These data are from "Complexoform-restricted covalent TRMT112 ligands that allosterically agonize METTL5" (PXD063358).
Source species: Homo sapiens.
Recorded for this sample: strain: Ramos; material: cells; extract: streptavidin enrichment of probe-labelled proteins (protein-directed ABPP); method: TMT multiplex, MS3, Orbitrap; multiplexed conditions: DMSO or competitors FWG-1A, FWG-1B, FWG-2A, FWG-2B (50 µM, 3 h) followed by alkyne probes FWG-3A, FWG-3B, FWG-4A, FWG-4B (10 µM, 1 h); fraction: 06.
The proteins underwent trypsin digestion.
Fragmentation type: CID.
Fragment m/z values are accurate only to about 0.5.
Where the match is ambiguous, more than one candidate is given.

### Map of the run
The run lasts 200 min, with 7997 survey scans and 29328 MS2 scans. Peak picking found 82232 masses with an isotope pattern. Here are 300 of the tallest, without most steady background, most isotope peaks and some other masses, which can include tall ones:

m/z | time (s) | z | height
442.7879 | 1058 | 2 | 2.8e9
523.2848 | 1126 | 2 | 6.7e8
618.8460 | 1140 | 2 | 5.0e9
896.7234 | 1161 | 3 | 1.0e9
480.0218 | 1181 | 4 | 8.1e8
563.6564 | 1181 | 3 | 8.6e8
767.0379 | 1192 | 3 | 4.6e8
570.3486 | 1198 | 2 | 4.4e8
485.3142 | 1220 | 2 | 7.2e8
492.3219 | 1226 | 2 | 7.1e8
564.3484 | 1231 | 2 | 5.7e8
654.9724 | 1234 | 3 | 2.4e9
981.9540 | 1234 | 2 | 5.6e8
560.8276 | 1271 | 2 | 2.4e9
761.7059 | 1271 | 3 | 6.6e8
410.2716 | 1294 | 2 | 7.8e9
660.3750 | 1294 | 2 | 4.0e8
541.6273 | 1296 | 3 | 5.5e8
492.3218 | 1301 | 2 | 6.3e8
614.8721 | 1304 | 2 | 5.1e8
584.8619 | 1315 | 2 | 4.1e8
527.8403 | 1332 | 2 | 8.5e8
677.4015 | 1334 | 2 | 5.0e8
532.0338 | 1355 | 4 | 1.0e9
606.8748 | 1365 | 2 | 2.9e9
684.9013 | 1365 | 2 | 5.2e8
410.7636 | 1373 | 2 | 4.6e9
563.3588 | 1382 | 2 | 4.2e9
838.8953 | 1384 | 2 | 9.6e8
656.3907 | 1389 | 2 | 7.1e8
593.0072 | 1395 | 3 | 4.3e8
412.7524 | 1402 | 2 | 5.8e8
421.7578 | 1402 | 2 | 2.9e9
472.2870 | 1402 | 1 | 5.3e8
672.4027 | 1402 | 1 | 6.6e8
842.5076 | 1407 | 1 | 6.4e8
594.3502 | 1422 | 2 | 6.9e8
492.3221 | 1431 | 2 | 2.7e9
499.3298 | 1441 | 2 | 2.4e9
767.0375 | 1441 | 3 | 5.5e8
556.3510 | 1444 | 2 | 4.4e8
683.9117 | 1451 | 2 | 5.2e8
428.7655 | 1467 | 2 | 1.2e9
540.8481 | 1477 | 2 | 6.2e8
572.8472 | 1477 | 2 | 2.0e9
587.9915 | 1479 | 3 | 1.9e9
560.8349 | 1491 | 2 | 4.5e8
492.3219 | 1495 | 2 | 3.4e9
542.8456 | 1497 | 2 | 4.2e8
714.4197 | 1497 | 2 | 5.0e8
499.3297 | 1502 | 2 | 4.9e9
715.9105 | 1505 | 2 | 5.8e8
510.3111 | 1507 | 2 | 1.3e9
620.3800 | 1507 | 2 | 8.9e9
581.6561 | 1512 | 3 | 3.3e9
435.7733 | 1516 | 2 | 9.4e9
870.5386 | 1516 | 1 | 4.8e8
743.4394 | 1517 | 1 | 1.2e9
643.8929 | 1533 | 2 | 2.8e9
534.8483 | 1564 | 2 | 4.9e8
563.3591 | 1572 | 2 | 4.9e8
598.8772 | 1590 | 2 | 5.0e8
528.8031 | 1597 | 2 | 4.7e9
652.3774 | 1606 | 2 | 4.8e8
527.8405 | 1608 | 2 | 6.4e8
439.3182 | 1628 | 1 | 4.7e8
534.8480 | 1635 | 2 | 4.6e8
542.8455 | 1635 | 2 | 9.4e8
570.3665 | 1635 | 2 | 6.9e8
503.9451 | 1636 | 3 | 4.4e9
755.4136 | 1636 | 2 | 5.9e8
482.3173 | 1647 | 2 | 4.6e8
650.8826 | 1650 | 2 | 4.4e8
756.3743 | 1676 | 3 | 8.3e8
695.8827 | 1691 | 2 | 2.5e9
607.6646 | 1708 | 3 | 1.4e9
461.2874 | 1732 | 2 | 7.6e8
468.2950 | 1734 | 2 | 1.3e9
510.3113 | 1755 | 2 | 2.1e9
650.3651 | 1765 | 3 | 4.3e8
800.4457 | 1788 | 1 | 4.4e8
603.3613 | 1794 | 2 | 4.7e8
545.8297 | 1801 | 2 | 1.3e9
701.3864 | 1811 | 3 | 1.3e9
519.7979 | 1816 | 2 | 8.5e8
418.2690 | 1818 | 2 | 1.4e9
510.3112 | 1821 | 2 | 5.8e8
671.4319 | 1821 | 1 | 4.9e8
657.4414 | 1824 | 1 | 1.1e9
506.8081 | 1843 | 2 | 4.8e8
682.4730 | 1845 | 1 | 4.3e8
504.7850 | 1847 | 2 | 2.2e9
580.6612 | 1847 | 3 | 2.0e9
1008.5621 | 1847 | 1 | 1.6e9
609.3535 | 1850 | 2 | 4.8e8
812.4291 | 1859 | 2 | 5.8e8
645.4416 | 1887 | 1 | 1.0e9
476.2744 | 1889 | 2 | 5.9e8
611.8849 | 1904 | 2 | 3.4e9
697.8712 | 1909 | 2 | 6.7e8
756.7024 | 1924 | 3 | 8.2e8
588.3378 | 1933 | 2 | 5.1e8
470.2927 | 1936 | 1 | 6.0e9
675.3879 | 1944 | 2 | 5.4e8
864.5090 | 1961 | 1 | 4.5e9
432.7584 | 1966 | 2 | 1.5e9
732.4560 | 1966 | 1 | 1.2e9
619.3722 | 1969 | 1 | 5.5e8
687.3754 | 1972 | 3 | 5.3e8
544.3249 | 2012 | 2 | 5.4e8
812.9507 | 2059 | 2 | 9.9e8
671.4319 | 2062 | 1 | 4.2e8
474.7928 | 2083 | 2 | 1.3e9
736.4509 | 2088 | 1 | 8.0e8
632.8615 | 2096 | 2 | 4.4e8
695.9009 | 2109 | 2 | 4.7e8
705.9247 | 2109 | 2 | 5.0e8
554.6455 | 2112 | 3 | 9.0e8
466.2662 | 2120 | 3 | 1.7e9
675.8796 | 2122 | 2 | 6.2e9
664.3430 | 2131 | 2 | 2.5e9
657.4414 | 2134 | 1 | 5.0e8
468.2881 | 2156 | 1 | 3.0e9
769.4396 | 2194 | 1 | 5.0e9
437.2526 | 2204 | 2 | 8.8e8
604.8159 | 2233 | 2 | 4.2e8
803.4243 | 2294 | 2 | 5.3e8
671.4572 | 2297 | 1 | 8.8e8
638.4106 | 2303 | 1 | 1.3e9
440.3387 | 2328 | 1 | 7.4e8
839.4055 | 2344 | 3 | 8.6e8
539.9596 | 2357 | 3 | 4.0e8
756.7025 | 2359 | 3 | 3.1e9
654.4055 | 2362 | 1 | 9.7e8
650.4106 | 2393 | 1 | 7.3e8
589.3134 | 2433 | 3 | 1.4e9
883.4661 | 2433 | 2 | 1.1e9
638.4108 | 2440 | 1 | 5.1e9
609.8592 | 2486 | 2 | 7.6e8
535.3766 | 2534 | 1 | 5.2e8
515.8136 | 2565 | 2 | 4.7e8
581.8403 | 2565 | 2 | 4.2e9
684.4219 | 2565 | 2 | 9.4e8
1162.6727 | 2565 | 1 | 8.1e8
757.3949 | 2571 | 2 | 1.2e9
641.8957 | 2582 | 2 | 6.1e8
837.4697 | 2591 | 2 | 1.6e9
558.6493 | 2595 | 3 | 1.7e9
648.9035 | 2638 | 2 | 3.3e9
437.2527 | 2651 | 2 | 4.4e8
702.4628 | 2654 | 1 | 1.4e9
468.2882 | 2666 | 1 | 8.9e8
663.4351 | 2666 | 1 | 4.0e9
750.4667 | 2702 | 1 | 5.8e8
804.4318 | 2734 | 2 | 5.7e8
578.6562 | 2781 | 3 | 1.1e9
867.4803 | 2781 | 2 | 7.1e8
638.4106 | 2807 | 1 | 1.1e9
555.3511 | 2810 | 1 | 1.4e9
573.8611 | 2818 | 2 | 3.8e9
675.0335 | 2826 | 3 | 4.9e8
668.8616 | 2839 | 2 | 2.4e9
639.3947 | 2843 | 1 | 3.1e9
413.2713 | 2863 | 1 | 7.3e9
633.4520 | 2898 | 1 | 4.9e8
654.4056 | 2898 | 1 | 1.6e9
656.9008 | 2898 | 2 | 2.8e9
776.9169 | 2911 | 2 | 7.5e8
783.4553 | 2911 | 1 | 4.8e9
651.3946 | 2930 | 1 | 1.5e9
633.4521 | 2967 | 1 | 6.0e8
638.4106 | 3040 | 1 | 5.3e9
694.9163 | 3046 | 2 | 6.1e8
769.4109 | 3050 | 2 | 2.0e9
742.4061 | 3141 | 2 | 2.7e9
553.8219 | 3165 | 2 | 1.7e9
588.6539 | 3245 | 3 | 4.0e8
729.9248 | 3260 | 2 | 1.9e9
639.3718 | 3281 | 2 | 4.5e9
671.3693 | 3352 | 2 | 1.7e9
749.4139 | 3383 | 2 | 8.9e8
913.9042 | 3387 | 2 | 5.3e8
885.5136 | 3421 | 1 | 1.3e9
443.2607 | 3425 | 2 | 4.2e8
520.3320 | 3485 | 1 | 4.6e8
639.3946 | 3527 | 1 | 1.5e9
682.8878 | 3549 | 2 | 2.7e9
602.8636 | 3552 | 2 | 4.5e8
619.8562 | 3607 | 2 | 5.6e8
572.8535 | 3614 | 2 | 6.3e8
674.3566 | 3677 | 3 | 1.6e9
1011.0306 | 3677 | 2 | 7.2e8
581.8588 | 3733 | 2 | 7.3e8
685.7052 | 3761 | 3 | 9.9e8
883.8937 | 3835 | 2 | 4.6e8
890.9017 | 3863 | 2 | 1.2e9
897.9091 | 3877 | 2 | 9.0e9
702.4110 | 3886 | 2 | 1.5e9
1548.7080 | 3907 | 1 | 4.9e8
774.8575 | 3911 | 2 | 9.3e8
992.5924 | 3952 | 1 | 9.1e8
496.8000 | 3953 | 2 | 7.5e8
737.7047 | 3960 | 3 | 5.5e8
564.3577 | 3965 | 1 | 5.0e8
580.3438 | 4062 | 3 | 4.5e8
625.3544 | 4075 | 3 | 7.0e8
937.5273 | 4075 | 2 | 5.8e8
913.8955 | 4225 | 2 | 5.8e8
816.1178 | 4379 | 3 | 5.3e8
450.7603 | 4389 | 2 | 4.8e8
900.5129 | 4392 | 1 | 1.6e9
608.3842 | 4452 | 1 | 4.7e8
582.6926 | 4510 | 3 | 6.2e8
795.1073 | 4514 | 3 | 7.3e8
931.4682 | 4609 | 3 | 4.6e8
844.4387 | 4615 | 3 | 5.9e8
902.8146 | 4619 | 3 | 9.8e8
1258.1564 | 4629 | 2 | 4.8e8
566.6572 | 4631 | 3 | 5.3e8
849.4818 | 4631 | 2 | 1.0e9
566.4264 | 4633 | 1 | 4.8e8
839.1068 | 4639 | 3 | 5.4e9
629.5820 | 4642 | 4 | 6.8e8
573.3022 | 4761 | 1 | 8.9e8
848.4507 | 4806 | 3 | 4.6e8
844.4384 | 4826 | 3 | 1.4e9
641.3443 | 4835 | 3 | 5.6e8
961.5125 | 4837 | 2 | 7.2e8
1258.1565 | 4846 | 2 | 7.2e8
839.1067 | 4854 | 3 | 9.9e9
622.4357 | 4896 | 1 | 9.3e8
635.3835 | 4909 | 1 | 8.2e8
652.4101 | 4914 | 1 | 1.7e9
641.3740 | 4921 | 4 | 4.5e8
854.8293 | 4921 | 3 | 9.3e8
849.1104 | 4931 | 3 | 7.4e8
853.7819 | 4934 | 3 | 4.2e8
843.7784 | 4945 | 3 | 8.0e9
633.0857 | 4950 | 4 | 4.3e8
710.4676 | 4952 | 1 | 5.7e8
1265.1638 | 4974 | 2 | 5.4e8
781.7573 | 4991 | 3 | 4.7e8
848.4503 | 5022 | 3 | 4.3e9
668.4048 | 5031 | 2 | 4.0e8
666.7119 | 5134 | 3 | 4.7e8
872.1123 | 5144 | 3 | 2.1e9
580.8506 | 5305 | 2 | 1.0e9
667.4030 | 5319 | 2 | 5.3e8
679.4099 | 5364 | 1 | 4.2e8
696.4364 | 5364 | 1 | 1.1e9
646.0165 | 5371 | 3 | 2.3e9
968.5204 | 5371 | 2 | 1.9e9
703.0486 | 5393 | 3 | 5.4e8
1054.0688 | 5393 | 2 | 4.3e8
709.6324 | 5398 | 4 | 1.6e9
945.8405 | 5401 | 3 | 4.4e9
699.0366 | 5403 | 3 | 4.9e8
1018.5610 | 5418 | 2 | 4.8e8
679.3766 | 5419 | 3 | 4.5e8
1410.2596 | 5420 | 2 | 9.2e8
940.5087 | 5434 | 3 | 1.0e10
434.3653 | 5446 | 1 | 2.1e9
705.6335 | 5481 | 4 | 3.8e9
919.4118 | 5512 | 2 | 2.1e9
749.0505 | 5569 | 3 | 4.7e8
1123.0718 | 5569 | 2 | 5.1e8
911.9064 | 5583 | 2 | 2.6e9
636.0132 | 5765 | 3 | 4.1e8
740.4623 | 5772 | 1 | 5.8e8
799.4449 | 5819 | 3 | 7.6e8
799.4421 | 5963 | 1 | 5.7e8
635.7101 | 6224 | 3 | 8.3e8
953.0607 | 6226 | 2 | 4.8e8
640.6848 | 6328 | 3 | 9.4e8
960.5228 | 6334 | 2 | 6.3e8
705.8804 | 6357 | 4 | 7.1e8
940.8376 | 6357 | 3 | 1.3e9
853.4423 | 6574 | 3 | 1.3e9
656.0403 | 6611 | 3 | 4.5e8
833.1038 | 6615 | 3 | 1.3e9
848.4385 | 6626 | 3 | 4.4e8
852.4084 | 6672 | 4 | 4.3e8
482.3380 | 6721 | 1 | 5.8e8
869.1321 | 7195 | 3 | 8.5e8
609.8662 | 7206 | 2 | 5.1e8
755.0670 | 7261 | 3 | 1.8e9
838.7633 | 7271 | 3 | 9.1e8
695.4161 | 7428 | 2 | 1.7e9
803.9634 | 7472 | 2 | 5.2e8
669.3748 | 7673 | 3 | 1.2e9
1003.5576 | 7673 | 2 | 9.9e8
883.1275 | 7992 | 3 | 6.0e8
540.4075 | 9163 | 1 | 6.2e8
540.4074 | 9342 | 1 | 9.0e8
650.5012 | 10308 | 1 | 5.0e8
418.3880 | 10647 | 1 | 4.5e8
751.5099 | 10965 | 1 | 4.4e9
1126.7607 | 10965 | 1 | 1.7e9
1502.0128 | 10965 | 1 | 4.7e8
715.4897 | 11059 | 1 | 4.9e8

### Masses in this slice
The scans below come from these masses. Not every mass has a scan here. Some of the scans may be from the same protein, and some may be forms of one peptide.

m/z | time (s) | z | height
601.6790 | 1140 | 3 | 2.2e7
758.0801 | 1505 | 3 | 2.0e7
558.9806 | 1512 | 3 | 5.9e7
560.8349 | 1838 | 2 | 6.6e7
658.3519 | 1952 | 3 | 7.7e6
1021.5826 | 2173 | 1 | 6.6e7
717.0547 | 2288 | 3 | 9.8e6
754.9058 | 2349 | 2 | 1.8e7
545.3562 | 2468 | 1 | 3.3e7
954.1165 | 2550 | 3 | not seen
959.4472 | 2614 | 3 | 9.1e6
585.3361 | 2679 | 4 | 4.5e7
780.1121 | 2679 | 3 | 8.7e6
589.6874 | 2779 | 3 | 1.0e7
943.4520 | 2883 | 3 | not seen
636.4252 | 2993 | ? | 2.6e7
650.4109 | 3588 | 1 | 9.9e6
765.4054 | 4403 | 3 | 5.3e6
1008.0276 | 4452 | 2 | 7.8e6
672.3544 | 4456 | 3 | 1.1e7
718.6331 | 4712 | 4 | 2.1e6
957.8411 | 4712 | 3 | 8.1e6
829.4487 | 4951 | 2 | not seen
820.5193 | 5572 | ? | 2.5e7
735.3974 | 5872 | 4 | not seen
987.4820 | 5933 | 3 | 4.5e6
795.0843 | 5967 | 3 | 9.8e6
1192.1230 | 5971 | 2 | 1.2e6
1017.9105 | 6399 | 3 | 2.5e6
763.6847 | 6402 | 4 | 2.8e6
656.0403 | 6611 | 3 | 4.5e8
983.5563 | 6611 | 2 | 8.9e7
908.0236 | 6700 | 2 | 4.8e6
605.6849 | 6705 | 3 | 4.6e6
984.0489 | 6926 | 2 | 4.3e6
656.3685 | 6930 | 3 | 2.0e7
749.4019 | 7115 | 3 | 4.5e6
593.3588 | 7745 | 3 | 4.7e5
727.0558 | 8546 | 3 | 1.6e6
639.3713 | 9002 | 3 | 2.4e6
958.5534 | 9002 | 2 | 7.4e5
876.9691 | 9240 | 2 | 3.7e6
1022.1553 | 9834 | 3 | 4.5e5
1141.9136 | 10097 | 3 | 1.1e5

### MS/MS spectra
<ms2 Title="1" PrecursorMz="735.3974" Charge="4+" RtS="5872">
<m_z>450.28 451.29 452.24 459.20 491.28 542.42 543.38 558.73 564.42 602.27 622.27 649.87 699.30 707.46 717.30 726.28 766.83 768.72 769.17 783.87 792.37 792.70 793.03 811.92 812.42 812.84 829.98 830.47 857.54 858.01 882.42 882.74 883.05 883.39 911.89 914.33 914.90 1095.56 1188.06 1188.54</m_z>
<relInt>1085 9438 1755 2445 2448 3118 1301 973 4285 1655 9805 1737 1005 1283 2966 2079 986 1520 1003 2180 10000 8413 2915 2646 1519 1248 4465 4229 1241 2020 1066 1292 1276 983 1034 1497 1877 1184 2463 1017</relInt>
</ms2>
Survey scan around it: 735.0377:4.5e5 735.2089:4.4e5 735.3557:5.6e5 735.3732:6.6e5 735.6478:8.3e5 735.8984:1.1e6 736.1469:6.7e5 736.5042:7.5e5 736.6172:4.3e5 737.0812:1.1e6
Top hit: (tmtpro)-QISNLQQSISDAEQ(deam)RGENALK(tmtpro)
Reliability: fair
Lower-ranked matches: (tmtpro)-QISNLQQSISDAEQRGEN(deam)ALK(tmtpro) - speculative
Ions assigned for the first candidate:
451.29,y1
564.42,y2
768.72,y11²⁺
811.92,y12²⁺
911.89,y14²⁺
1095.56,b17²⁺
452.24,y1+i

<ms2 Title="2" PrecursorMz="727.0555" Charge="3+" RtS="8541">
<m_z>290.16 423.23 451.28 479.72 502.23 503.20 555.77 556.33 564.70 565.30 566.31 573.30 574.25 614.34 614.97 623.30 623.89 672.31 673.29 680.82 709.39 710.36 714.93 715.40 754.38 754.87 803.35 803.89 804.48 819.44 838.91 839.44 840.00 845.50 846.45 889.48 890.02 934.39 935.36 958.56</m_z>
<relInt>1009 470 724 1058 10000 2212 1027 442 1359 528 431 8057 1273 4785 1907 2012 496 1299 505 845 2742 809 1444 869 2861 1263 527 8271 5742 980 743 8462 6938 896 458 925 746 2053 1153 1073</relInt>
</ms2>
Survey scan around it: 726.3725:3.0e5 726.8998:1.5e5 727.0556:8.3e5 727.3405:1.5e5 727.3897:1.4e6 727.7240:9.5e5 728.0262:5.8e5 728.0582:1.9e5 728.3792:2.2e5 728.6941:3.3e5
Top hit: (tmtpro)-VVNEVLSTVDFVAPDDR
Reliability: firm
Ions assigned:
290.16,y2
502.23,y4
573.30,y5
672.31,y6
819.44,y7
934.39,y8
838.91,y15²⁺
845.50,b5
423.23,b5²⁺
958.56,b6
623.30,b9²⁺
680.82,b10²⁺
754.38,b11²⁺
803.89,b12²⁺
556.33,y5-NH3
614.34,b9-H2O²⁺
503.20,y4+i
574.25,y5+i
673.29,y6+i
846.45,b5+i
935.36,y8+i

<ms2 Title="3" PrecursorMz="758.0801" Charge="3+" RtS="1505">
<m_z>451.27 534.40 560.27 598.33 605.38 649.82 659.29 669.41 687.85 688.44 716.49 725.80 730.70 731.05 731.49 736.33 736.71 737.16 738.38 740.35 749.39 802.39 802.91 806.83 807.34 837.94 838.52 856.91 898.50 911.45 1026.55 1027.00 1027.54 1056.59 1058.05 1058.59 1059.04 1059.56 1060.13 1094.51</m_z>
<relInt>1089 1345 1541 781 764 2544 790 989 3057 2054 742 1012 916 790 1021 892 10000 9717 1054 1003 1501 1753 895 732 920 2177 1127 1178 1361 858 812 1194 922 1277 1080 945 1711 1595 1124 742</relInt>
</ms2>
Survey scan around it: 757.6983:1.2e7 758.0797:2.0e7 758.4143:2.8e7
Top hit: (tmtpro)-K(tmtpro)TEEYDTQAM(ox)K(tmtpro)
Reliability: firm
Ions assigned:
451.27,y1
598.33,y2
669.41,y3
898.50,y5
838.52,b2
687.85,b6²⁺
802.39,b8²⁺
837.94,b9²⁺
911.45,b10²⁺

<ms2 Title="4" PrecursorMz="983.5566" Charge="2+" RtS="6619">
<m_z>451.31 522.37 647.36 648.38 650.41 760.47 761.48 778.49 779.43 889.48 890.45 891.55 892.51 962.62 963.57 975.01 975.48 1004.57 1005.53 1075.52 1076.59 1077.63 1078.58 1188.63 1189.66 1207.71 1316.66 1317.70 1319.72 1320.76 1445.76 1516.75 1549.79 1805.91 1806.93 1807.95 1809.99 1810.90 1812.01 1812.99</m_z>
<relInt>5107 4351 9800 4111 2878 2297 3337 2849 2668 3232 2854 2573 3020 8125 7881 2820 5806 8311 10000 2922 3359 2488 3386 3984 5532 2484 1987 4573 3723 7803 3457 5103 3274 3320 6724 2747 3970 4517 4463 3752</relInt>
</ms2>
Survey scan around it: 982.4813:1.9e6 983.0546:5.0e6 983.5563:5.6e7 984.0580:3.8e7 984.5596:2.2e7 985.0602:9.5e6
Top hit: (tmtpro)-LNDLEDALQQAK(tmtpro)
Reliability: firm
Ions assigned:
451.31,y1
522.37,y2
650.41,y3
778.49,y4
891.55,y5
962.62,y6
1077.63,y7
1319.72,y9
647.36,b3
760.47,b4
889.48,b5
1004.57,b6
1075.52,b7
1188.63,b8
1316.66,b9
761.48,y4-NH3
648.38,b3+i

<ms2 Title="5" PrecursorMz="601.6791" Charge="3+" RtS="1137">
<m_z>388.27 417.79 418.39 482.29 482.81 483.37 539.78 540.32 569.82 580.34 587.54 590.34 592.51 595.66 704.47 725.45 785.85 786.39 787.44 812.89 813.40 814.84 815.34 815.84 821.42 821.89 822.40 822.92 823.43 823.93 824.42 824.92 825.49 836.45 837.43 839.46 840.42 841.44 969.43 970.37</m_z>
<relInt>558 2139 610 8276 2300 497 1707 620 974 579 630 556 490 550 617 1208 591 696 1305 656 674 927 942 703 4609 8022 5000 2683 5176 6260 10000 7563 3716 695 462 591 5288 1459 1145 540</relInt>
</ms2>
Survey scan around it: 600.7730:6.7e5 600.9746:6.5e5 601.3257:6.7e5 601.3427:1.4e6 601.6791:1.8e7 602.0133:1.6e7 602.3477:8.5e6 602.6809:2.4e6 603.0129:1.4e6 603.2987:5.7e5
Top hit: K(tmtpro)YEDEINK(tmtpro)R
Reliability: tentative
Ions assigned:
417.79,y4²⁺
482.29,y5²⁺
539.78,y6²⁺
725.45,b3
840.42,b4
969.43,b5
815.34,b8²⁺
704.47,y3-NH3
841.44,b4+i
970.37,b5+i

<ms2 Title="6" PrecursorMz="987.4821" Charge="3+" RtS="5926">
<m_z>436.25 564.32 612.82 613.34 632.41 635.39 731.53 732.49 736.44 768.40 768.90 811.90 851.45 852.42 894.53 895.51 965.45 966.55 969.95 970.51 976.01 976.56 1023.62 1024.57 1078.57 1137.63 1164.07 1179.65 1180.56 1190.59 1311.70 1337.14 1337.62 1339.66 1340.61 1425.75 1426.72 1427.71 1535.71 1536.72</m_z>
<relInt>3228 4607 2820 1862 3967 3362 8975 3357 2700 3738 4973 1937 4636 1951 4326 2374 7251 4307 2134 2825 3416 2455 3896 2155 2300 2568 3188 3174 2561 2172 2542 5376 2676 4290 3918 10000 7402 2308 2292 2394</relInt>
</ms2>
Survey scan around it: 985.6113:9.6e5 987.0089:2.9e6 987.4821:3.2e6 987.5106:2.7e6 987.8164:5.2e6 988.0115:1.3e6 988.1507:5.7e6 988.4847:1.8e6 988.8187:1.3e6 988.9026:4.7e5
Top hit: (tmtpro)-DLVVYENSSNPVC(cam)TLNDTAQFNR
Reliability: firm
Ions assigned:
436.25,y3
564.32,y4
635.39,y5
736.44,y6
851.45,y7
965.45,y8
1078.57,y9
1179.65,y10
1339.66,y11
1535.71,y13
768.40,y13²⁺
632.41,b3
731.53,b4
894.53,b5
1023.62,b6
1137.63,b7
612.82,b8²⁺
1311.70,b9
1425.75,b10
811.90,b12²⁺
1337.14,b21²⁺
732.49,b4+i
852.42,y7+i
895.51,b5+i
966.55,y8+i
1024.57,b6+i
1180.56,y10+i
1340.61,y11+i
1426.72,b10+i
1536.72,y13+i

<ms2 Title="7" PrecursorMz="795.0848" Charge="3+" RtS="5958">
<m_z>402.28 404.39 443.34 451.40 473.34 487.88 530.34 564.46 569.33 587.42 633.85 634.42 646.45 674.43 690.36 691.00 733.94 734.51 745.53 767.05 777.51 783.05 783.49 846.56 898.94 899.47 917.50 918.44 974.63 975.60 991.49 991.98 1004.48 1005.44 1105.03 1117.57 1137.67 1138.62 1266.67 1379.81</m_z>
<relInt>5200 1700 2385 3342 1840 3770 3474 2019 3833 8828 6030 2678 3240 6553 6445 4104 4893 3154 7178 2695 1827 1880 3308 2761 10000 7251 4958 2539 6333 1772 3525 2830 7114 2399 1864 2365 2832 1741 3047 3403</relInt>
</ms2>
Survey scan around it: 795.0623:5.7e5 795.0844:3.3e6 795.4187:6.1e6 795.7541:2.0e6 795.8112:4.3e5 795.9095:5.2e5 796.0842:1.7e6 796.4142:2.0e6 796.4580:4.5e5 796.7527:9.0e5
Top hit: (tmtpro)-DLLVTGAYEISDQSGGAGGLR
Reliability: firm
Ions assigned:
402.28,y4
473.34,y5
530.34,y6
587.42,y7
674.43,y8
917.50,y10
1004.48,y11
1117.57,y12
646.45,b3
745.53,b4
846.56,b5
974.63,b7
1137.67,b8
1266.67,b9
1379.81,b10
690.36,b10²⁺
733.94,b11²⁺
898.94,b14²⁺
991.49,b17²⁺
1105.03,b20²⁺
569.33,y7-H2O
918.44,y10+i
975.60,b7+i
1005.44,y11+i
1138.62,b8+i

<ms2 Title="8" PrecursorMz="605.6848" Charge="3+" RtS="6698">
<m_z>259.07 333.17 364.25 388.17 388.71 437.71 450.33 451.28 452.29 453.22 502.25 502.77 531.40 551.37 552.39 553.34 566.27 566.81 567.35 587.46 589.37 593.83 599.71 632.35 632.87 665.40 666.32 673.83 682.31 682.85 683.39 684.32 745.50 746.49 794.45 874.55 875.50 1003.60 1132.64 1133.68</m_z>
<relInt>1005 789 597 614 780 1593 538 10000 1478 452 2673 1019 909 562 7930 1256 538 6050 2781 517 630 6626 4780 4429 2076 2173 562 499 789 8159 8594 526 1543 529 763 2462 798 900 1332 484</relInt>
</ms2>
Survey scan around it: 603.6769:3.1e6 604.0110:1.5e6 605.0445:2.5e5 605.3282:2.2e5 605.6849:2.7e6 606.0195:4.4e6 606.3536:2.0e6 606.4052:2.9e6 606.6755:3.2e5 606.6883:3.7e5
Top hit: (tmtpro)-LITLEEEMTK(tmtpro)
Reliability: firm
Ions assigned:
451.28,y1
552.39,y2
683.39,y3
531.40,b2
745.50,b4
874.55,b5
437.71,b5²⁺
1003.60,b6
502.25,b6²⁺
1132.64,b7
566.81,b7²⁺
682.85,b9²⁺
665.40,y3-H2O
794.45,y4-H2O
673.83,b9-H2O²⁺
632.35,b8²⁺ or b3
599.71,precursor-H2O³⁺
452.29,y1+i
553.34,y2+i
666.32,y3-H2O+i
684.32,y3+i
746.49,b4+i
875.50,b5+i
1133.68,b7+i

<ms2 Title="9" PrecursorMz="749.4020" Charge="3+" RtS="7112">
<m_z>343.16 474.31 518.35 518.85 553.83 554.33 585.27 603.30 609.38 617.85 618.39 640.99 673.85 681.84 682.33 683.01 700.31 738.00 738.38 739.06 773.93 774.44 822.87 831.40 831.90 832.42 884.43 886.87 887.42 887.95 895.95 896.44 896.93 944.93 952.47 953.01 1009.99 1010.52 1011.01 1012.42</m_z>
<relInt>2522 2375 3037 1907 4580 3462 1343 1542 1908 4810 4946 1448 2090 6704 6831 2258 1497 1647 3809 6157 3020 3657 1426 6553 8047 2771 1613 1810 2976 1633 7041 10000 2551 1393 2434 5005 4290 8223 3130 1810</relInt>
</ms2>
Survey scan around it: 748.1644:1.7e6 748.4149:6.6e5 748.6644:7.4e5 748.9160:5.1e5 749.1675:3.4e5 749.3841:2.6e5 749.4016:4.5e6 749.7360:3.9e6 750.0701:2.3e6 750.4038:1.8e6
Top hit: LNDLEDALQQAK(tmtpro)EDLAR
Reliability: firm
Ions assigned:
474.31,y4
603.30,y5
518.35,y6²⁺
553.83,y7²⁺
617.85,y8²⁺
681.84,y9²⁺
738.38,y10²⁺
774.44,y11²⁺
831.90,y12²⁺
896.44,y13²⁺
953.01,y14²⁺
1010.52,y15²⁺
343.16,b3
585.27,b5
700.31,b6
884.43,b8
1012.42,b9
944.93,b14²⁺
886.87,b13²⁺ or y13-H2O²⁺

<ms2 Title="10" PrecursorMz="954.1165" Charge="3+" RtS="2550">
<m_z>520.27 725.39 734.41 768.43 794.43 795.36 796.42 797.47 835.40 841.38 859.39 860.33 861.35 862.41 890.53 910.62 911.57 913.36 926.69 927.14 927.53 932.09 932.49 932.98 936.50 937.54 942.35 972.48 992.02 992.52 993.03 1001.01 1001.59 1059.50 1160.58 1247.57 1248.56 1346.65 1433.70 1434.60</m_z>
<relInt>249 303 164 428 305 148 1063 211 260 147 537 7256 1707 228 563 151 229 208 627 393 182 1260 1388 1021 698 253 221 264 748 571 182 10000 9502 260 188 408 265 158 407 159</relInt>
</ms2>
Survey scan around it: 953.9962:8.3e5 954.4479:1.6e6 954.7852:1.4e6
Top hit: (tmtpro)-MSGEC(triox)APNVSVSVSTSHTTISGGGSR
Reliability: speculative
Ions assigned:
520.27,y6
734.41,y8
835.40,y9
972.48,y10
1059.50,y11
1160.58,y12
1247.57,y13
1346.65,y14
1433.70,y15
1001.01,y21²⁺
860.33,b5
992.02,y21-H2O²⁺
913.36,b6-H2O
861.35,b5+i
1248.56,y13+i
1434.60,y15+i

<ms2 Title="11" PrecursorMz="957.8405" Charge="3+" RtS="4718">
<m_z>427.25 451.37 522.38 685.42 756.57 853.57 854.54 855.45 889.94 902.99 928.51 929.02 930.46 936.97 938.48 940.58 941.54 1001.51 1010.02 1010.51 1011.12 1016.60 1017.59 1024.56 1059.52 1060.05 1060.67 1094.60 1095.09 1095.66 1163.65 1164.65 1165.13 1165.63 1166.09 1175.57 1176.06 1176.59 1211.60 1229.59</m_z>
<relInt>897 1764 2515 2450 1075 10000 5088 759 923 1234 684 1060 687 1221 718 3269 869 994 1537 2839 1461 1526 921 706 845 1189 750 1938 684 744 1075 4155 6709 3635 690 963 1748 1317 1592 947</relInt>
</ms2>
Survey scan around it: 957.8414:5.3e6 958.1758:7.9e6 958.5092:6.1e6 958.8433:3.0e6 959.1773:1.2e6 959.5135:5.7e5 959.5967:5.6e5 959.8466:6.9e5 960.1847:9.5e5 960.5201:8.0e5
Top hit: TELAEPIAIRPTSETVM(ox)YPAYAK(tmtpro)
Reliability: firm
Ions assigned:
451.37,y1
522.38,y2
685.42,y3
756.57,y4
853.57,y5
427.25,y5²⁺
1016.60,y6
1163.65,y7
889.94,y13²⁺
1060.05,y16²⁺
1164.65,y18²⁺
1229.59,y19²⁺
938.48,b9
928.51,b17²⁺
1010.51,b18²⁺
1176.06,b21²⁺
1211.60,b22²⁺
854.54,y5+i
1017.59,y6+i

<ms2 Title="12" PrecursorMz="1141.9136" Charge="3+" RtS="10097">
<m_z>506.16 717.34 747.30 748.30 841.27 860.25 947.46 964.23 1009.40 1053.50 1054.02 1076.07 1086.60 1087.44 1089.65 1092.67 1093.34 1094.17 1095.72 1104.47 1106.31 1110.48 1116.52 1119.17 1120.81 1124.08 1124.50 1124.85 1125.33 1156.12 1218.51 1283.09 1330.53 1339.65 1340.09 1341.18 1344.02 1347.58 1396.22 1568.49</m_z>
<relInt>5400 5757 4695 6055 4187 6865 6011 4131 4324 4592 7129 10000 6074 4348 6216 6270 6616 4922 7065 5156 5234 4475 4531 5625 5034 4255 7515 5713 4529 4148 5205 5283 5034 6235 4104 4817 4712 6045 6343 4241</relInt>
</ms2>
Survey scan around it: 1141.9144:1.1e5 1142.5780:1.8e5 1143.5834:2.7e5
Top hit: (tmtpro)-LAEVTESSNQDALSGSSDLLELLLQEDSR
Reliability: tentative
Ions assigned:
506.16,y4
747.30,y6
860.25,y7
717.34,b4
1283.09,b22²⁺
1339.65,b23²⁺
1396.22,b24²⁺
947.46,b6 or b16²⁺

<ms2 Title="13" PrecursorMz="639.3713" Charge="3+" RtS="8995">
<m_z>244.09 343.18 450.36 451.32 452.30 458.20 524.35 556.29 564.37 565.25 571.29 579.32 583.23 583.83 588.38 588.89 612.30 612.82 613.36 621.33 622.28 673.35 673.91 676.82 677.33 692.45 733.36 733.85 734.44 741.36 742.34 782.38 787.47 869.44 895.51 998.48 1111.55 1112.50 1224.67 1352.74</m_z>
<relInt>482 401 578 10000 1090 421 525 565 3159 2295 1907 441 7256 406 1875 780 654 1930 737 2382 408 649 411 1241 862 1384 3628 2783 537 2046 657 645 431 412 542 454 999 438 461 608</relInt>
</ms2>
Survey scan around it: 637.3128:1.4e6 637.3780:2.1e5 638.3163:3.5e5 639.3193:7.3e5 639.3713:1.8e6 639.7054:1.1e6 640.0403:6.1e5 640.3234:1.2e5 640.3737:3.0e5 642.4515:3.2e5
Top hit: DQVDIAVQELLQLK(tmtpro)
Reliability: firm
Ions assigned:
451.32,y1
564.37,y2
692.45,y3
524.35,y6²⁺
588.38,y7²⁺
673.35,y9²⁺
244.09,b2
343.18,b3
458.20,b4
571.29,b5
741.36,b7
869.44,b8
998.48,b9
1111.55,b10
556.29,b10²⁺
1224.67,b11
612.82,b11²⁺
1352.74,b12
676.82,b12²⁺
733.36,b13²⁺
579.32,y7-H2O²⁺
452.30,y1+i
742.34,b7+i
1112.50,b10+i

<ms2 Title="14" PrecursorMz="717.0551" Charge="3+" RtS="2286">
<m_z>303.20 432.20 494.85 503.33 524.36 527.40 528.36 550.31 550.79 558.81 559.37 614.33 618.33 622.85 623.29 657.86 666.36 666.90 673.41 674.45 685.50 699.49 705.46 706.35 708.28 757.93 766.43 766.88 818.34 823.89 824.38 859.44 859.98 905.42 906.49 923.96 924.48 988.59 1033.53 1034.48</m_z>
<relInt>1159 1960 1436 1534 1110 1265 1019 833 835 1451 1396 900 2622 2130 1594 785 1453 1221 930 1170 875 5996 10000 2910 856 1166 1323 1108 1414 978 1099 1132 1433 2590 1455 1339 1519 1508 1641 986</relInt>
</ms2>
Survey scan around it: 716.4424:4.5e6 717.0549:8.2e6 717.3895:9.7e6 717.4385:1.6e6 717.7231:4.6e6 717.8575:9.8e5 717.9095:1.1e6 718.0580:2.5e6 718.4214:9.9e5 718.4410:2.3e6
Top hit: K(tmtpro)QISNLQQSISDAEQR
Reliability: good
Lower-ranked matches: (tmtpro)-KQISNLQQSISDAEQR - speculative
Ions assigned for the first candidate:
303.20,y2
432.20,y3
503.33,y4
618.33,y5
705.46,y6
818.34,y7
905.42,y8
1033.53,y9
674.45,b3
988.59,b6
494.85,b6²⁺
558.81,b7²⁺
622.85,b8²⁺
666.36,b9²⁺
766.43,b11²⁺
823.89,b12²⁺
924.48,b14²⁺
706.35,y6+i
906.49,y8+i
1034.48,y9+i

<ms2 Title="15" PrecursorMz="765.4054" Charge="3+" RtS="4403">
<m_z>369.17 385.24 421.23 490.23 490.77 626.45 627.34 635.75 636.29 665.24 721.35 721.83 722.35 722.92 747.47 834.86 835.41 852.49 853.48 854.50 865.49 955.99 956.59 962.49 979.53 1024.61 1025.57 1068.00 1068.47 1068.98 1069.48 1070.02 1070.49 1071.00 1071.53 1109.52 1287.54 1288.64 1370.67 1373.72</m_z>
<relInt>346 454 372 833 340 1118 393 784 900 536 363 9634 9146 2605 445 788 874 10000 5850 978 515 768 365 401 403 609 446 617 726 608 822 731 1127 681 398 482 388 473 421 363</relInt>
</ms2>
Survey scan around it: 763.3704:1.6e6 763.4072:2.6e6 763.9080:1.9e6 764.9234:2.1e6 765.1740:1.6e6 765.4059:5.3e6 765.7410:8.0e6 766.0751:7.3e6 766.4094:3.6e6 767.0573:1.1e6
Top hit: (tmtpro)-RFEIEYQGDPELQPIR
Reliability: good
Ions assigned:
385.24,y3
626.45,y5
852.49,y7
1024.61,y9
979.53,b5
490.23,b5²⁺
636.29,b7²⁺
721.83,b9²⁺
962.49,b5-NH3
627.34,y5+i
853.48,y7+i
1025.57,y9+i

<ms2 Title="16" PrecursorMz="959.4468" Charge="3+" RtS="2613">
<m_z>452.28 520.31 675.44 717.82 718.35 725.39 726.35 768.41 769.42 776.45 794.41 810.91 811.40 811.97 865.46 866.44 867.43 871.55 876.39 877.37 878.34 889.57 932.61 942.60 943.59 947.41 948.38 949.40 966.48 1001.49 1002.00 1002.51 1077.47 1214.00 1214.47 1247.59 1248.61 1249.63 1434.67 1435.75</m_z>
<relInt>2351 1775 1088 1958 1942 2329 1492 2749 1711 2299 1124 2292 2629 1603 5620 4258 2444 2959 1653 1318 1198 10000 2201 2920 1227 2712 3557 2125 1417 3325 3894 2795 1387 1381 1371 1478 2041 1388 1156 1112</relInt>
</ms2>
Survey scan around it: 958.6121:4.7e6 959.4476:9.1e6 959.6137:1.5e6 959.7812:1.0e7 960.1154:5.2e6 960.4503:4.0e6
Top hit: (tmtpro)-M(ox)SGEC(triox)APNVSVSVSTSHTTISGGGSR
Reliability: tentative
Ions assigned:
520.31,y6
1247.59,y13
1001.49,y21²⁺
718.35,y22³⁺
452.28,b1
725.39,b4
876.39,b5
947.41,b6

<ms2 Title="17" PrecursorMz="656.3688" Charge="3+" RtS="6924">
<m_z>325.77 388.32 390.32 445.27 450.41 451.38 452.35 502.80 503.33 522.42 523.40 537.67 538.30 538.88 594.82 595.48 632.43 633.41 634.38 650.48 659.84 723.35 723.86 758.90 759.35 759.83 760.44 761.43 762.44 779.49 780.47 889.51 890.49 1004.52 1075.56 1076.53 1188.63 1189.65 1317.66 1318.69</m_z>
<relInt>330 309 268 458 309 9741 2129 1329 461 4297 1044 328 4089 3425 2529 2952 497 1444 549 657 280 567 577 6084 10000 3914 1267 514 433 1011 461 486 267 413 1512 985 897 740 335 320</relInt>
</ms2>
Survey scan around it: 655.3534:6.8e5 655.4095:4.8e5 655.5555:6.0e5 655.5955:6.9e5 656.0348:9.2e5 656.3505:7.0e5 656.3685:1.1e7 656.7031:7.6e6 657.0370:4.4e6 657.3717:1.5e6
Relative to scan 4, the neutral mass is about 0.99 Da heavier. Recurring here: that scan's b5, b6, b7, b8, y1, y2 and y3.
Top hit: (tmtpro)-LNDLEDALQ(deam)QAK(tmtpro)
Reliability: firm
Ions assigned:
451.38,y1
522.42,y2
650.48,y3
325.77,y3²⁺
779.49,y4
889.51,b5
445.27,b5²⁺
1004.52,b6
502.80,b6²⁺
1075.56,b7
538.30,b7²⁺
1188.63,b8
594.82,b8²⁺
1317.66,b9
659.84,b9²⁺
723.86,b10²⁺
759.35,b11²⁺
632.43,y3-H2O
633.41,y3-NH3
452.35,y1+i
523.40,y2+i
634.38,y3-NH3+i
780.47,y4+i
890.49,b5+i
1076.53,b7+i
1318.69,b9+i

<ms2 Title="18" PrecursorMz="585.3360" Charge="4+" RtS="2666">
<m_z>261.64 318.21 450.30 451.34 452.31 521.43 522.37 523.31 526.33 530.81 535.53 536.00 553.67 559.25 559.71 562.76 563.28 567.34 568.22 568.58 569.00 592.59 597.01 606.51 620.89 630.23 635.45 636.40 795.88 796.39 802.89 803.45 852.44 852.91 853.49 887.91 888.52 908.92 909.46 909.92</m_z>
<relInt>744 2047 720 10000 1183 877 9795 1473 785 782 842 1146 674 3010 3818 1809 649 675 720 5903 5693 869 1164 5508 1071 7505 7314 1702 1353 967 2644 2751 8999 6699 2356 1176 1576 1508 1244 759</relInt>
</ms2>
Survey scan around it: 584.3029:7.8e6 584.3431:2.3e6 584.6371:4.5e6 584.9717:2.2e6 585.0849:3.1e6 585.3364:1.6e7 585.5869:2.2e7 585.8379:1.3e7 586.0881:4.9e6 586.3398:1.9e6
Top hit: LGETYK(tmtpro)DHENIVIAK(tmtpro)
Reliability: good
Ions assigned:
451.34,y1
522.37,y2
261.64,y2²⁺
635.45,y3
318.21,y3²⁺
888.52,y10²⁺
592.59,y10³⁺
802.89,b11²⁺
536.00,b11³⁺
852.44,b12²⁺
569.00,b12³⁺
908.92,b13²⁺
606.51,b13³⁺
630.23,b14³⁺
452.31,y1+i
523.31,y2+i
636.40,y3+i

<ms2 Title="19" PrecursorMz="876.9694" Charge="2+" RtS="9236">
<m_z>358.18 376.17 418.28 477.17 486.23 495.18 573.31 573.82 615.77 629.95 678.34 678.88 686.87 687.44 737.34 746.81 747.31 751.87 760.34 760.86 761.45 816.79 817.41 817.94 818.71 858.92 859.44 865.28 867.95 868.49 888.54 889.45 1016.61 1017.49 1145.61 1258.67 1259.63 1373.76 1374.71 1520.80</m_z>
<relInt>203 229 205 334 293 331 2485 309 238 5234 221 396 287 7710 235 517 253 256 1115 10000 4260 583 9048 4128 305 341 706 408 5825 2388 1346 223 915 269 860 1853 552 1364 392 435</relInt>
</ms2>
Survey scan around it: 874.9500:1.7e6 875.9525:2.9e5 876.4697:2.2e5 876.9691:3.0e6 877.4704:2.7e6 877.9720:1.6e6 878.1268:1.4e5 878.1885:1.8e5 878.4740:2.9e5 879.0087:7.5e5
Top hit: (tmtpro)-LDNLQQEIDFLT
Reliability: firm
Ions assigned:
495.18,y4
737.34,y6
418.28,b1
760.34,b4
888.54,b5
1016.61,b6
1145.61,b7
1258.67,b8
1373.76,b9
1520.80,b10
477.17,y4-H2O
867.95,precursor-H2O²⁺
889.45,b5+i
1017.49,b6+i
1259.63,b8+i
1374.71,b9+i

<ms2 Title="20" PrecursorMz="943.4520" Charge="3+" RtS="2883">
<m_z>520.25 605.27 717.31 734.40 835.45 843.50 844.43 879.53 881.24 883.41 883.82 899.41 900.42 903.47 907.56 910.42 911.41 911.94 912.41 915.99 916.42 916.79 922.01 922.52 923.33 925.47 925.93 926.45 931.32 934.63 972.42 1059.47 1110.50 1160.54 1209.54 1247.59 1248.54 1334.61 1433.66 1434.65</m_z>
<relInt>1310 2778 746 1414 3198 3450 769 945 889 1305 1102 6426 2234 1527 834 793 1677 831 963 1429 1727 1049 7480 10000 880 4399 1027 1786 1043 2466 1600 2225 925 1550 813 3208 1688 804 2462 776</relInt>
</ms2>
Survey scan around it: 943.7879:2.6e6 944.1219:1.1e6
Top hit: (tmtpro)-M(ox)SGECAPNVSVSVSTSHTTISGGGSR
Reliability: good
Ions assigned:
520.25,y6
734.40,y8
835.45,y9
972.42,y10
1059.47,y11
1160.54,y12
1247.59,y13
1433.66,y15
899.41,b6
1110.50,b8
1209.54,b9
900.42,b6+i
1248.54,y13+i
1434.65,y15+i

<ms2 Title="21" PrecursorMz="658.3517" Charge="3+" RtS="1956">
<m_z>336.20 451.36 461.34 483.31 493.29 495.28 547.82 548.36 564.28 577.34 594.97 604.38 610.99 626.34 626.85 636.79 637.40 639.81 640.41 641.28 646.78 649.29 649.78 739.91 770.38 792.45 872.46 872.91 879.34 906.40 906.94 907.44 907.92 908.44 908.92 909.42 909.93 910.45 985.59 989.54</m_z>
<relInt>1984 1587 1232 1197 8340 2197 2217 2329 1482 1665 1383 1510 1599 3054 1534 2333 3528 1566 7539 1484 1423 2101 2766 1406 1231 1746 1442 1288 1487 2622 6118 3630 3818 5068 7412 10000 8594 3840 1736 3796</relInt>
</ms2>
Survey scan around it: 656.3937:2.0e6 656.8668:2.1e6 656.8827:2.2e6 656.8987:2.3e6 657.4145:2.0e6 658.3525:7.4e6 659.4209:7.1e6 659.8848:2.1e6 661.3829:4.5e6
Top hit: (tmtpro)-EK(tmtpro)VELAAEC(cam)C(cam)R
Reliability: good
Ions assigned:
495.28,y3
879.34,y7
770.38,y10²⁺
483.31,b3²⁺
547.82,b4²⁺
604.38,b5²⁺
639.81,b6²⁺
739.91,b8²⁺

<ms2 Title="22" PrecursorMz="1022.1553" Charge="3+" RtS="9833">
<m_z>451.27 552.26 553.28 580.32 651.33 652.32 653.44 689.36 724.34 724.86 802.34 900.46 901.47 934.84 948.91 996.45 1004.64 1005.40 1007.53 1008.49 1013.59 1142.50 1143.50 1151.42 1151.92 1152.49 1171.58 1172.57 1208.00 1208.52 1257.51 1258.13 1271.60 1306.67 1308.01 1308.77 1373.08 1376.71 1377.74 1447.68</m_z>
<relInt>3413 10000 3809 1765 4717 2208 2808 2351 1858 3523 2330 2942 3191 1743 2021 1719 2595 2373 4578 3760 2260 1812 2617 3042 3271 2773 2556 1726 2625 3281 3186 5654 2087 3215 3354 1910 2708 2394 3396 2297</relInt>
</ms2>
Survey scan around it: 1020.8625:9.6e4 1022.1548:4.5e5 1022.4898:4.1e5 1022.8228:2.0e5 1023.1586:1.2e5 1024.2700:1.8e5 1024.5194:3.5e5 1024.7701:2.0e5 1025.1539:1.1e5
Top hit: (tmtpro)-GEFYVIEYAAC(cam)DATYNEIVTFER
Reliability: good
Ions assigned:
451.27,y3
552.26,y4
651.33,y5
1007.53,y8
1271.60,y10
900.46,b5
1013.59,b6
1142.50,b7
653.44,b8²⁺
1376.71,b9
1447.68,b10
724.34,b10²⁺
1151.42,b17²⁺
1208.00,b18²⁺
1257.51,b19²⁺
1308.01,b20²⁺
553.28,y4+i
652.32,y5+i

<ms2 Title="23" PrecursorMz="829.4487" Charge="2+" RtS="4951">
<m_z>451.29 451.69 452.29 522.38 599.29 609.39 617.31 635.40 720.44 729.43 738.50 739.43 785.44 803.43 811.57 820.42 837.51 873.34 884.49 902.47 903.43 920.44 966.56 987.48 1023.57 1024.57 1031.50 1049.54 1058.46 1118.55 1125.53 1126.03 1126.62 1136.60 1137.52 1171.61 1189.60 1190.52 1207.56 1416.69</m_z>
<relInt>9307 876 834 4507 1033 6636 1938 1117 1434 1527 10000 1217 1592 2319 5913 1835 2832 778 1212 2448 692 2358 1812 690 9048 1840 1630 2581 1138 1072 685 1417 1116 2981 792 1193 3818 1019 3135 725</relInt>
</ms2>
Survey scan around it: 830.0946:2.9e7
Top hit: SLFSSIGEVESAK(tmtpro)
Reliability: firm
Ions assigned:
451.29,y1
522.38,y2
609.39,y3
738.50,y4
837.51,y5
966.56,y6
1023.57,y7
729.43,y11²⁺
635.40,b6
920.44,b9
1049.54,b10
1207.56,b12
617.31,b6-H2O
803.43,b8-H2O
902.47,b9-H2O
1031.50,b10-H2O
1118.55,b11-H2O
1189.60,b12-H2O
720.44,y4-H2O or y11-H2O²⁺
1136.60,b11 or y8
820.42,precursor-H2O²⁺
739.43,y4+i
1024.57,y7+i
1190.52,b12-H2O+i

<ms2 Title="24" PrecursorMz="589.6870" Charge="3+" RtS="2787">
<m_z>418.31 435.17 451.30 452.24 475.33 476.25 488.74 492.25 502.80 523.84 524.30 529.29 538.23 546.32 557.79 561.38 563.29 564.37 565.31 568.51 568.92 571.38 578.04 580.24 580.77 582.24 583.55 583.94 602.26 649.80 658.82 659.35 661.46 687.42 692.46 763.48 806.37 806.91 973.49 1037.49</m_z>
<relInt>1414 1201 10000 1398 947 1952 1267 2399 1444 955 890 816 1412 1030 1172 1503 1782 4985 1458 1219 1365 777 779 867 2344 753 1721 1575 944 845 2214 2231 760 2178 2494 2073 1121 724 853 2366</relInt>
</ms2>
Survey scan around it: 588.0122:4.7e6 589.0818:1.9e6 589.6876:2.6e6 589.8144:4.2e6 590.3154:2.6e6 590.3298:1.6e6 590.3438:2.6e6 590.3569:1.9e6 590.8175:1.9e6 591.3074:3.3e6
Top hit: LK(tmtpro)DDEVAQLK(tmtpro)
Reliability: firm
Ions assigned:
451.30,y1
564.37,y2
692.46,y3
763.48,y4
661.46,b3
502.80,b6²⁺
538.23,b7²⁺
659.35,b9²⁺
529.29,b2-NH3 or b7-H2O²⁺
546.32,b2 or y2-H2O
602.26,b8²⁺ or y8-H2O²⁺
583.94,precursor-H2O³⁺
452.24,y1+i
565.31,y2+i

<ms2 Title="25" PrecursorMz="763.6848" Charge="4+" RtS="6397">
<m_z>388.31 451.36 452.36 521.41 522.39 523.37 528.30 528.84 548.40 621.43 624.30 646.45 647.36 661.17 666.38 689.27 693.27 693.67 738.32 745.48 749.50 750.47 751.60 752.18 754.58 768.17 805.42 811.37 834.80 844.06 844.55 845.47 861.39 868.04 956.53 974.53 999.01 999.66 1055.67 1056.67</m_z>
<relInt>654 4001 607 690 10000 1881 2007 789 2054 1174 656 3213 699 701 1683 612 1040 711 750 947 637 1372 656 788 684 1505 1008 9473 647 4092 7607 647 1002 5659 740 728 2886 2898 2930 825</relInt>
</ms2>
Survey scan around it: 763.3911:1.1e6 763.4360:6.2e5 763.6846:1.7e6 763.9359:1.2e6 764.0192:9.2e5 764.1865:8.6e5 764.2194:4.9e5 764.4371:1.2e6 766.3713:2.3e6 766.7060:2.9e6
Top hit: (tmtpro)-EVIPVNVPEAQEEMK(tmtpro)EVAK(tmtpro)
Reliability: good
Ions assigned:
451.36,y1
522.39,y2
621.43,y3
750.47,y4
999.01,y12²⁺
666.38,y12³⁺
646.45,b3
956.53,b6
1055.67,b7
528.30,b7²⁺
805.42,b12²⁺
452.36,y1+i
523.37,y2+i
647.36,b3+i
751.60,y4+i
1056.67,b7+i

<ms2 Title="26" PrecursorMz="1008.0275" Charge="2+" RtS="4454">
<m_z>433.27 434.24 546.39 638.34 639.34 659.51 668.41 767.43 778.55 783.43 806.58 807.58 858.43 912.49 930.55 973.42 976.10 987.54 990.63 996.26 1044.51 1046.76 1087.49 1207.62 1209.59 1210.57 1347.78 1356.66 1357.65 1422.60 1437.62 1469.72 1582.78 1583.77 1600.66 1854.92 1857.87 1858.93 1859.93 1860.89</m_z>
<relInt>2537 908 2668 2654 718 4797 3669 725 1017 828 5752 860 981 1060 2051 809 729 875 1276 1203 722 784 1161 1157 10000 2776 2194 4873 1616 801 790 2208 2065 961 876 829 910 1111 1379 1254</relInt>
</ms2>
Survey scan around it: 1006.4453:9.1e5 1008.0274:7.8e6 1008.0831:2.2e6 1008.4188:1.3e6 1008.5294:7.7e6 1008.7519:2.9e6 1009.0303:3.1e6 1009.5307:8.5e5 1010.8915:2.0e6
Top hit: (tmtpro)-QLLFPAEEDNGAGPPR
Reliability: good
Ions assigned:
668.41,y7
783.43,y8
912.49,y9
1209.59,y12
1356.66,y13
1469.72,y14
1582.78,y15
433.27,b1
546.39,b2
659.51,b3
806.58,b4
1347.78,b9
778.55,a4
434.24,b1+i
807.58,b4+i
1210.57,y12+i
1357.65,y13+i
1583.77,y15+i

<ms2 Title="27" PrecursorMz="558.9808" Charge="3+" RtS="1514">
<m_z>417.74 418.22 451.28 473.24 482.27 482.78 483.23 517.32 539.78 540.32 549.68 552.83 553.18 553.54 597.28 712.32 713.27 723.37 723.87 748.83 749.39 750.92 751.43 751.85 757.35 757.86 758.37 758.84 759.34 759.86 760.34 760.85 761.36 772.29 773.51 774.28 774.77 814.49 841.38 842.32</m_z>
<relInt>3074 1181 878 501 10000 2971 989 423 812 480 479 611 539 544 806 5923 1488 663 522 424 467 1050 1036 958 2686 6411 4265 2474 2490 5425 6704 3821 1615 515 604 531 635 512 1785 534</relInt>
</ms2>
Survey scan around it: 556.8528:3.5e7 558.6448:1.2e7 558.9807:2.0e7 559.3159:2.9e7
Top hit: (tmtpro)-YEDEINK(tmtpro)R
Reliability: good
Ions assigned:
417.74,y4²⁺
482.27,y5²⁺
539.78,y6²⁺
597.28,b2
712.32,b3
841.38,b4
750.92,b7²⁺
713.27,b3+i
842.32,b4+i

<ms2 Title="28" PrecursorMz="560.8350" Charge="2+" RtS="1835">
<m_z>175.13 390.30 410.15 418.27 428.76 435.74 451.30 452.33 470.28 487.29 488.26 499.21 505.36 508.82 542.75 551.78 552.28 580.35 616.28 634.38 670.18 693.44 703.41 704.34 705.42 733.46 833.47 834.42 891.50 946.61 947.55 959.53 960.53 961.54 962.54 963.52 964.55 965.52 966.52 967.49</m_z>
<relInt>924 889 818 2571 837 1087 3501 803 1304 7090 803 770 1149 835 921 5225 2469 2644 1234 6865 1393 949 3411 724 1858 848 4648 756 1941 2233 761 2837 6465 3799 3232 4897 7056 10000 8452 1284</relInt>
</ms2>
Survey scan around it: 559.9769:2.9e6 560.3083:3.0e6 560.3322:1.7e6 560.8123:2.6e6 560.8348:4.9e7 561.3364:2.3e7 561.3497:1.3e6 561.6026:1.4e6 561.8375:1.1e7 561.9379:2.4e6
Top hit: (tmtpro)-LSEAQLR
Reliability: firm
Ions assigned:
175.13,y1
487.29,y4
703.41,y6
418.27,b1
505.36,b2
634.38,b3
705.42,b4
833.47,b5
946.61,b6
470.28,y4-NH3
390.30,a1
616.28,y5 or b3-H2O
551.78,precursor-H2O²⁺
488.26,y4+i
704.34,y6+i
834.42,b5+i
947.55,b6+i

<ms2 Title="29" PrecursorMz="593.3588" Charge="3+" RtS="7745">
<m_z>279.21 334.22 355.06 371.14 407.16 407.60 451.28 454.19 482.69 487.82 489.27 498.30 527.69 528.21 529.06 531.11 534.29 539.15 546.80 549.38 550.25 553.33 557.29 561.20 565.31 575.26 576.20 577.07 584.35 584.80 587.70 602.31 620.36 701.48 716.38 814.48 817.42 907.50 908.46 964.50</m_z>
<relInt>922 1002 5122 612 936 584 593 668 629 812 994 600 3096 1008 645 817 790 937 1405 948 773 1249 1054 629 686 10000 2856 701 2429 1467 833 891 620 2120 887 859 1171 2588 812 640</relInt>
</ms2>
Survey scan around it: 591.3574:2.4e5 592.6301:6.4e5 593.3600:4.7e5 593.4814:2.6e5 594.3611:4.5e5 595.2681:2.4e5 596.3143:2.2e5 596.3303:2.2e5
Top hit: (tmtpro)-LALVLFTYHLQR
Reliability: firm
Ions assigned:
553.33,y4
716.38,y5
817.42,y6
964.50,y7
482.69,y7²⁺
539.15,y8²⁺
489.27,b2
602.31,b3
701.48,b4
814.48,b5
584.35,b3-H2O
587.70,precursor-H2O³⁺

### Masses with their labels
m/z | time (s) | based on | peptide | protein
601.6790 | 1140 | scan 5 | K(tmtpro)YEDEINK(tmtpro)R (uncertain) | KRT1 (or a close relative), a contaminant, if the peptide is right
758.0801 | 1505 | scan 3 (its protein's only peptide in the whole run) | (tmtpro)-K(tmtpro)TEEYDTQAM(ox)K(tmtpro) | CLPTM1L (rests on one peptide)
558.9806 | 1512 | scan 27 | (tmtpro)-YEDEINK(tmtpro)R | KRT1 (or a close relative), a contaminant
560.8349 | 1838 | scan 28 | (tmtpro)-LSEAQLR | SMPD4 (or a close relative)
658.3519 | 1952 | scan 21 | (tmtpro)-EK(tmtpro)VELAAEC(cam)C(cam)R | ARHGEF1
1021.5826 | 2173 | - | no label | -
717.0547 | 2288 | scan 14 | K(tmtpro)QISNLQQSISDAEQR (site uncertain) | KRT1 (or a close relative), a contaminant
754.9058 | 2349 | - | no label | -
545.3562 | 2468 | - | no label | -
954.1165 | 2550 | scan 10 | (tmtpro)-MSGEC(triox)APNVSVSVSTSHTTISGGGSR (only a guess) | KRT1 (or a close relative), a contaminant, if the peptide is right
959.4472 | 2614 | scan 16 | (tmtpro)-M(ox)SGEC(triox)APNVSVSVSTSHTTISGGGSR (only a guess) | KRT1 (or a close relative), a contaminant, if the peptide is right
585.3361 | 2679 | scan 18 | LGETYK(tmtpro)DHENIVIAK(tmtpro) | P4HB
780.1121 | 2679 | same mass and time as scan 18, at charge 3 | LGETYK(tmtpro)DHENIVIAK(tmtpro) | P4HB
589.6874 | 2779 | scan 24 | LK(tmtpro)DDEVAQLK(tmtpro) | LDHB
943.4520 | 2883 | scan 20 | (tmtpro)-M(ox)SGECAPNVSVSVSTSHTTISGGGSR | KRT1 (or a close relative), a contaminant
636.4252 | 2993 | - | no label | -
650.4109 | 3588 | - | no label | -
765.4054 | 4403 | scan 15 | (tmtpro)-RFEIEYQGDPELQPIR | SMPD4
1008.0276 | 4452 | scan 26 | (tmtpro)-QLLFPAEEDNGAGPPR | ARHGEF1
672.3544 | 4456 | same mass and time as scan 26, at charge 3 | (tmtpro)-QLLFPAEEDNGAGPPR | ARHGEF1
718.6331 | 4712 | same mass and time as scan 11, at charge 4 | TELAEPIAIRPTSETVM(ox)YPAYAK(tmtpro) | EPRS1
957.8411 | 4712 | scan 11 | TELAEPIAIRPTSETVM(ox)YPAYAK(tmtpro) | EPRS1
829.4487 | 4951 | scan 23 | SLFSSIGEVESAK(tmtpro) | ELAVL1
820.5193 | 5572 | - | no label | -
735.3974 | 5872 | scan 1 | (tmtpro)-QISNLQQSISDAEQ(deam)RGENALK(tmtpro) (uncertain) | KRT1 (or a close relative), a contaminant, if the peptide is right
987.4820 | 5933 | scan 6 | (tmtpro)-DLVVYENSSNPVC(cam)TLNDTAQFNR | NKRF
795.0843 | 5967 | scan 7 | (tmtpro)-DLLVTGAYEISDQSGGAGGLR | TMED10
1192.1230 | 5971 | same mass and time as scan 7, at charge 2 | (tmtpro)-DLLVTGAYEISDQSGGAGGLR | TMED10
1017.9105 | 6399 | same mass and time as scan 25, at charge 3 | (tmtpro)-EVIPVNVPEAQEEMK(tmtpro)EVAK(tmtpro) | EPRS1
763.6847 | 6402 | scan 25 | (tmtpro)-EVIPVNVPEAQEEMK(tmtpro)EVAK(tmtpro) | EPRS1
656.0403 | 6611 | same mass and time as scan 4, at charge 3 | (tmtpro)-LNDLEDALQQAK(tmtpro) | KRT1 (or a close relative), a contaminant
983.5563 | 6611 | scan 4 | (tmtpro)-LNDLEDALQQAK(tmtpro) | KRT1 (or a close relative), a contaminant
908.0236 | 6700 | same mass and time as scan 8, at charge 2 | (tmtpro)-LITLEEEMTK(tmtpro) | P4HB
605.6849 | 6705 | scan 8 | (tmtpro)-LITLEEEMTK(tmtpro) | P4HB
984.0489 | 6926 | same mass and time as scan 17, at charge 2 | (tmtpro)-LNDLEDALQ(deam)QAK(tmtpro) | KRT1 (or a close relative), a contaminant
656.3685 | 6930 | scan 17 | (tmtpro)-LNDLEDALQ(deam)QAK(tmtpro) | KRT1 (or a close relative), a contaminant
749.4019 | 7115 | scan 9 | LNDLEDALQQAK(tmtpro)EDLAR | KRT1 (or a close relative), a contaminant
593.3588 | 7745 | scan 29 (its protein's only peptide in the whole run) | (tmtpro)-LALVLFTYHLQR | DHRSX (rests on one peptide)
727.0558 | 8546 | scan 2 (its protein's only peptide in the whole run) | (tmtpro)-VVNEVLSTVDFVAPDDR | DUS2 (rests on one peptide)
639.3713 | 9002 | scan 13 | DQVDIAVQELLQLK(tmtpro) | EPRS1
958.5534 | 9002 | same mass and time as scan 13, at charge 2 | DQVDIAVQELLQLK(tmtpro) | EPRS1
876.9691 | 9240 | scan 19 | (tmtpro)-LDNLQQEIDFLT | KRT1 (or a close relative), a contaminant
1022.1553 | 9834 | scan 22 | (tmtpro)-GEFYVIEYAAC(cam)DATYNEIVTFER | FXR1
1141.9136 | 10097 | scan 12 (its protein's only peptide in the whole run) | (tmtpro)-LAEVTESSNQDALSGSSDLLELLLQEDSR (uncertain) | PER1, if the peptide is right (rests on one peptide)

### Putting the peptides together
- Scans 4, 9, 14, 17, 19, 20 and 27: 6 peptides of Keratin, type II cytoskeletal 1 (KRT1, P04264), a common contaminant. These scans cover residues 270-277, 305-316, 417-432, 444-460 and 493-518 of its 644 residues. 1 of the peptides could also come from a close relative. Scans 1, 5, 10 and 16 may belong here too.
- Scans 8 and 18: 2 peptides of Protein disulfide-isomerase (P4HB, P07237). These scans cover residues 317-326 and 410-424 of its 508 residues.
- Scans 11, 13 and 25: 3 peptides of Bifunctional glutamate/proline--tRNA ligase (EPRS1, P07814). These scans cover residues 514-532, 926-939 and 1110-1132 of its 1512 residues.
- Scans 15 and 28: 2 peptides of Sphingomyelin phosphodiesterase 4 (SMPD4, Q9NXE4). These scans cover residues 671-677 and 721-736 of its 866 residues. 1 of the peptides could also come from a close relative.
- Scans 21 and 26: 2 peptides of Rho guanine nucleotide exchange factor 1 (ARHGEF1, Q92888). These scans cover residues 586-596 and 836-851 of its 912 residues.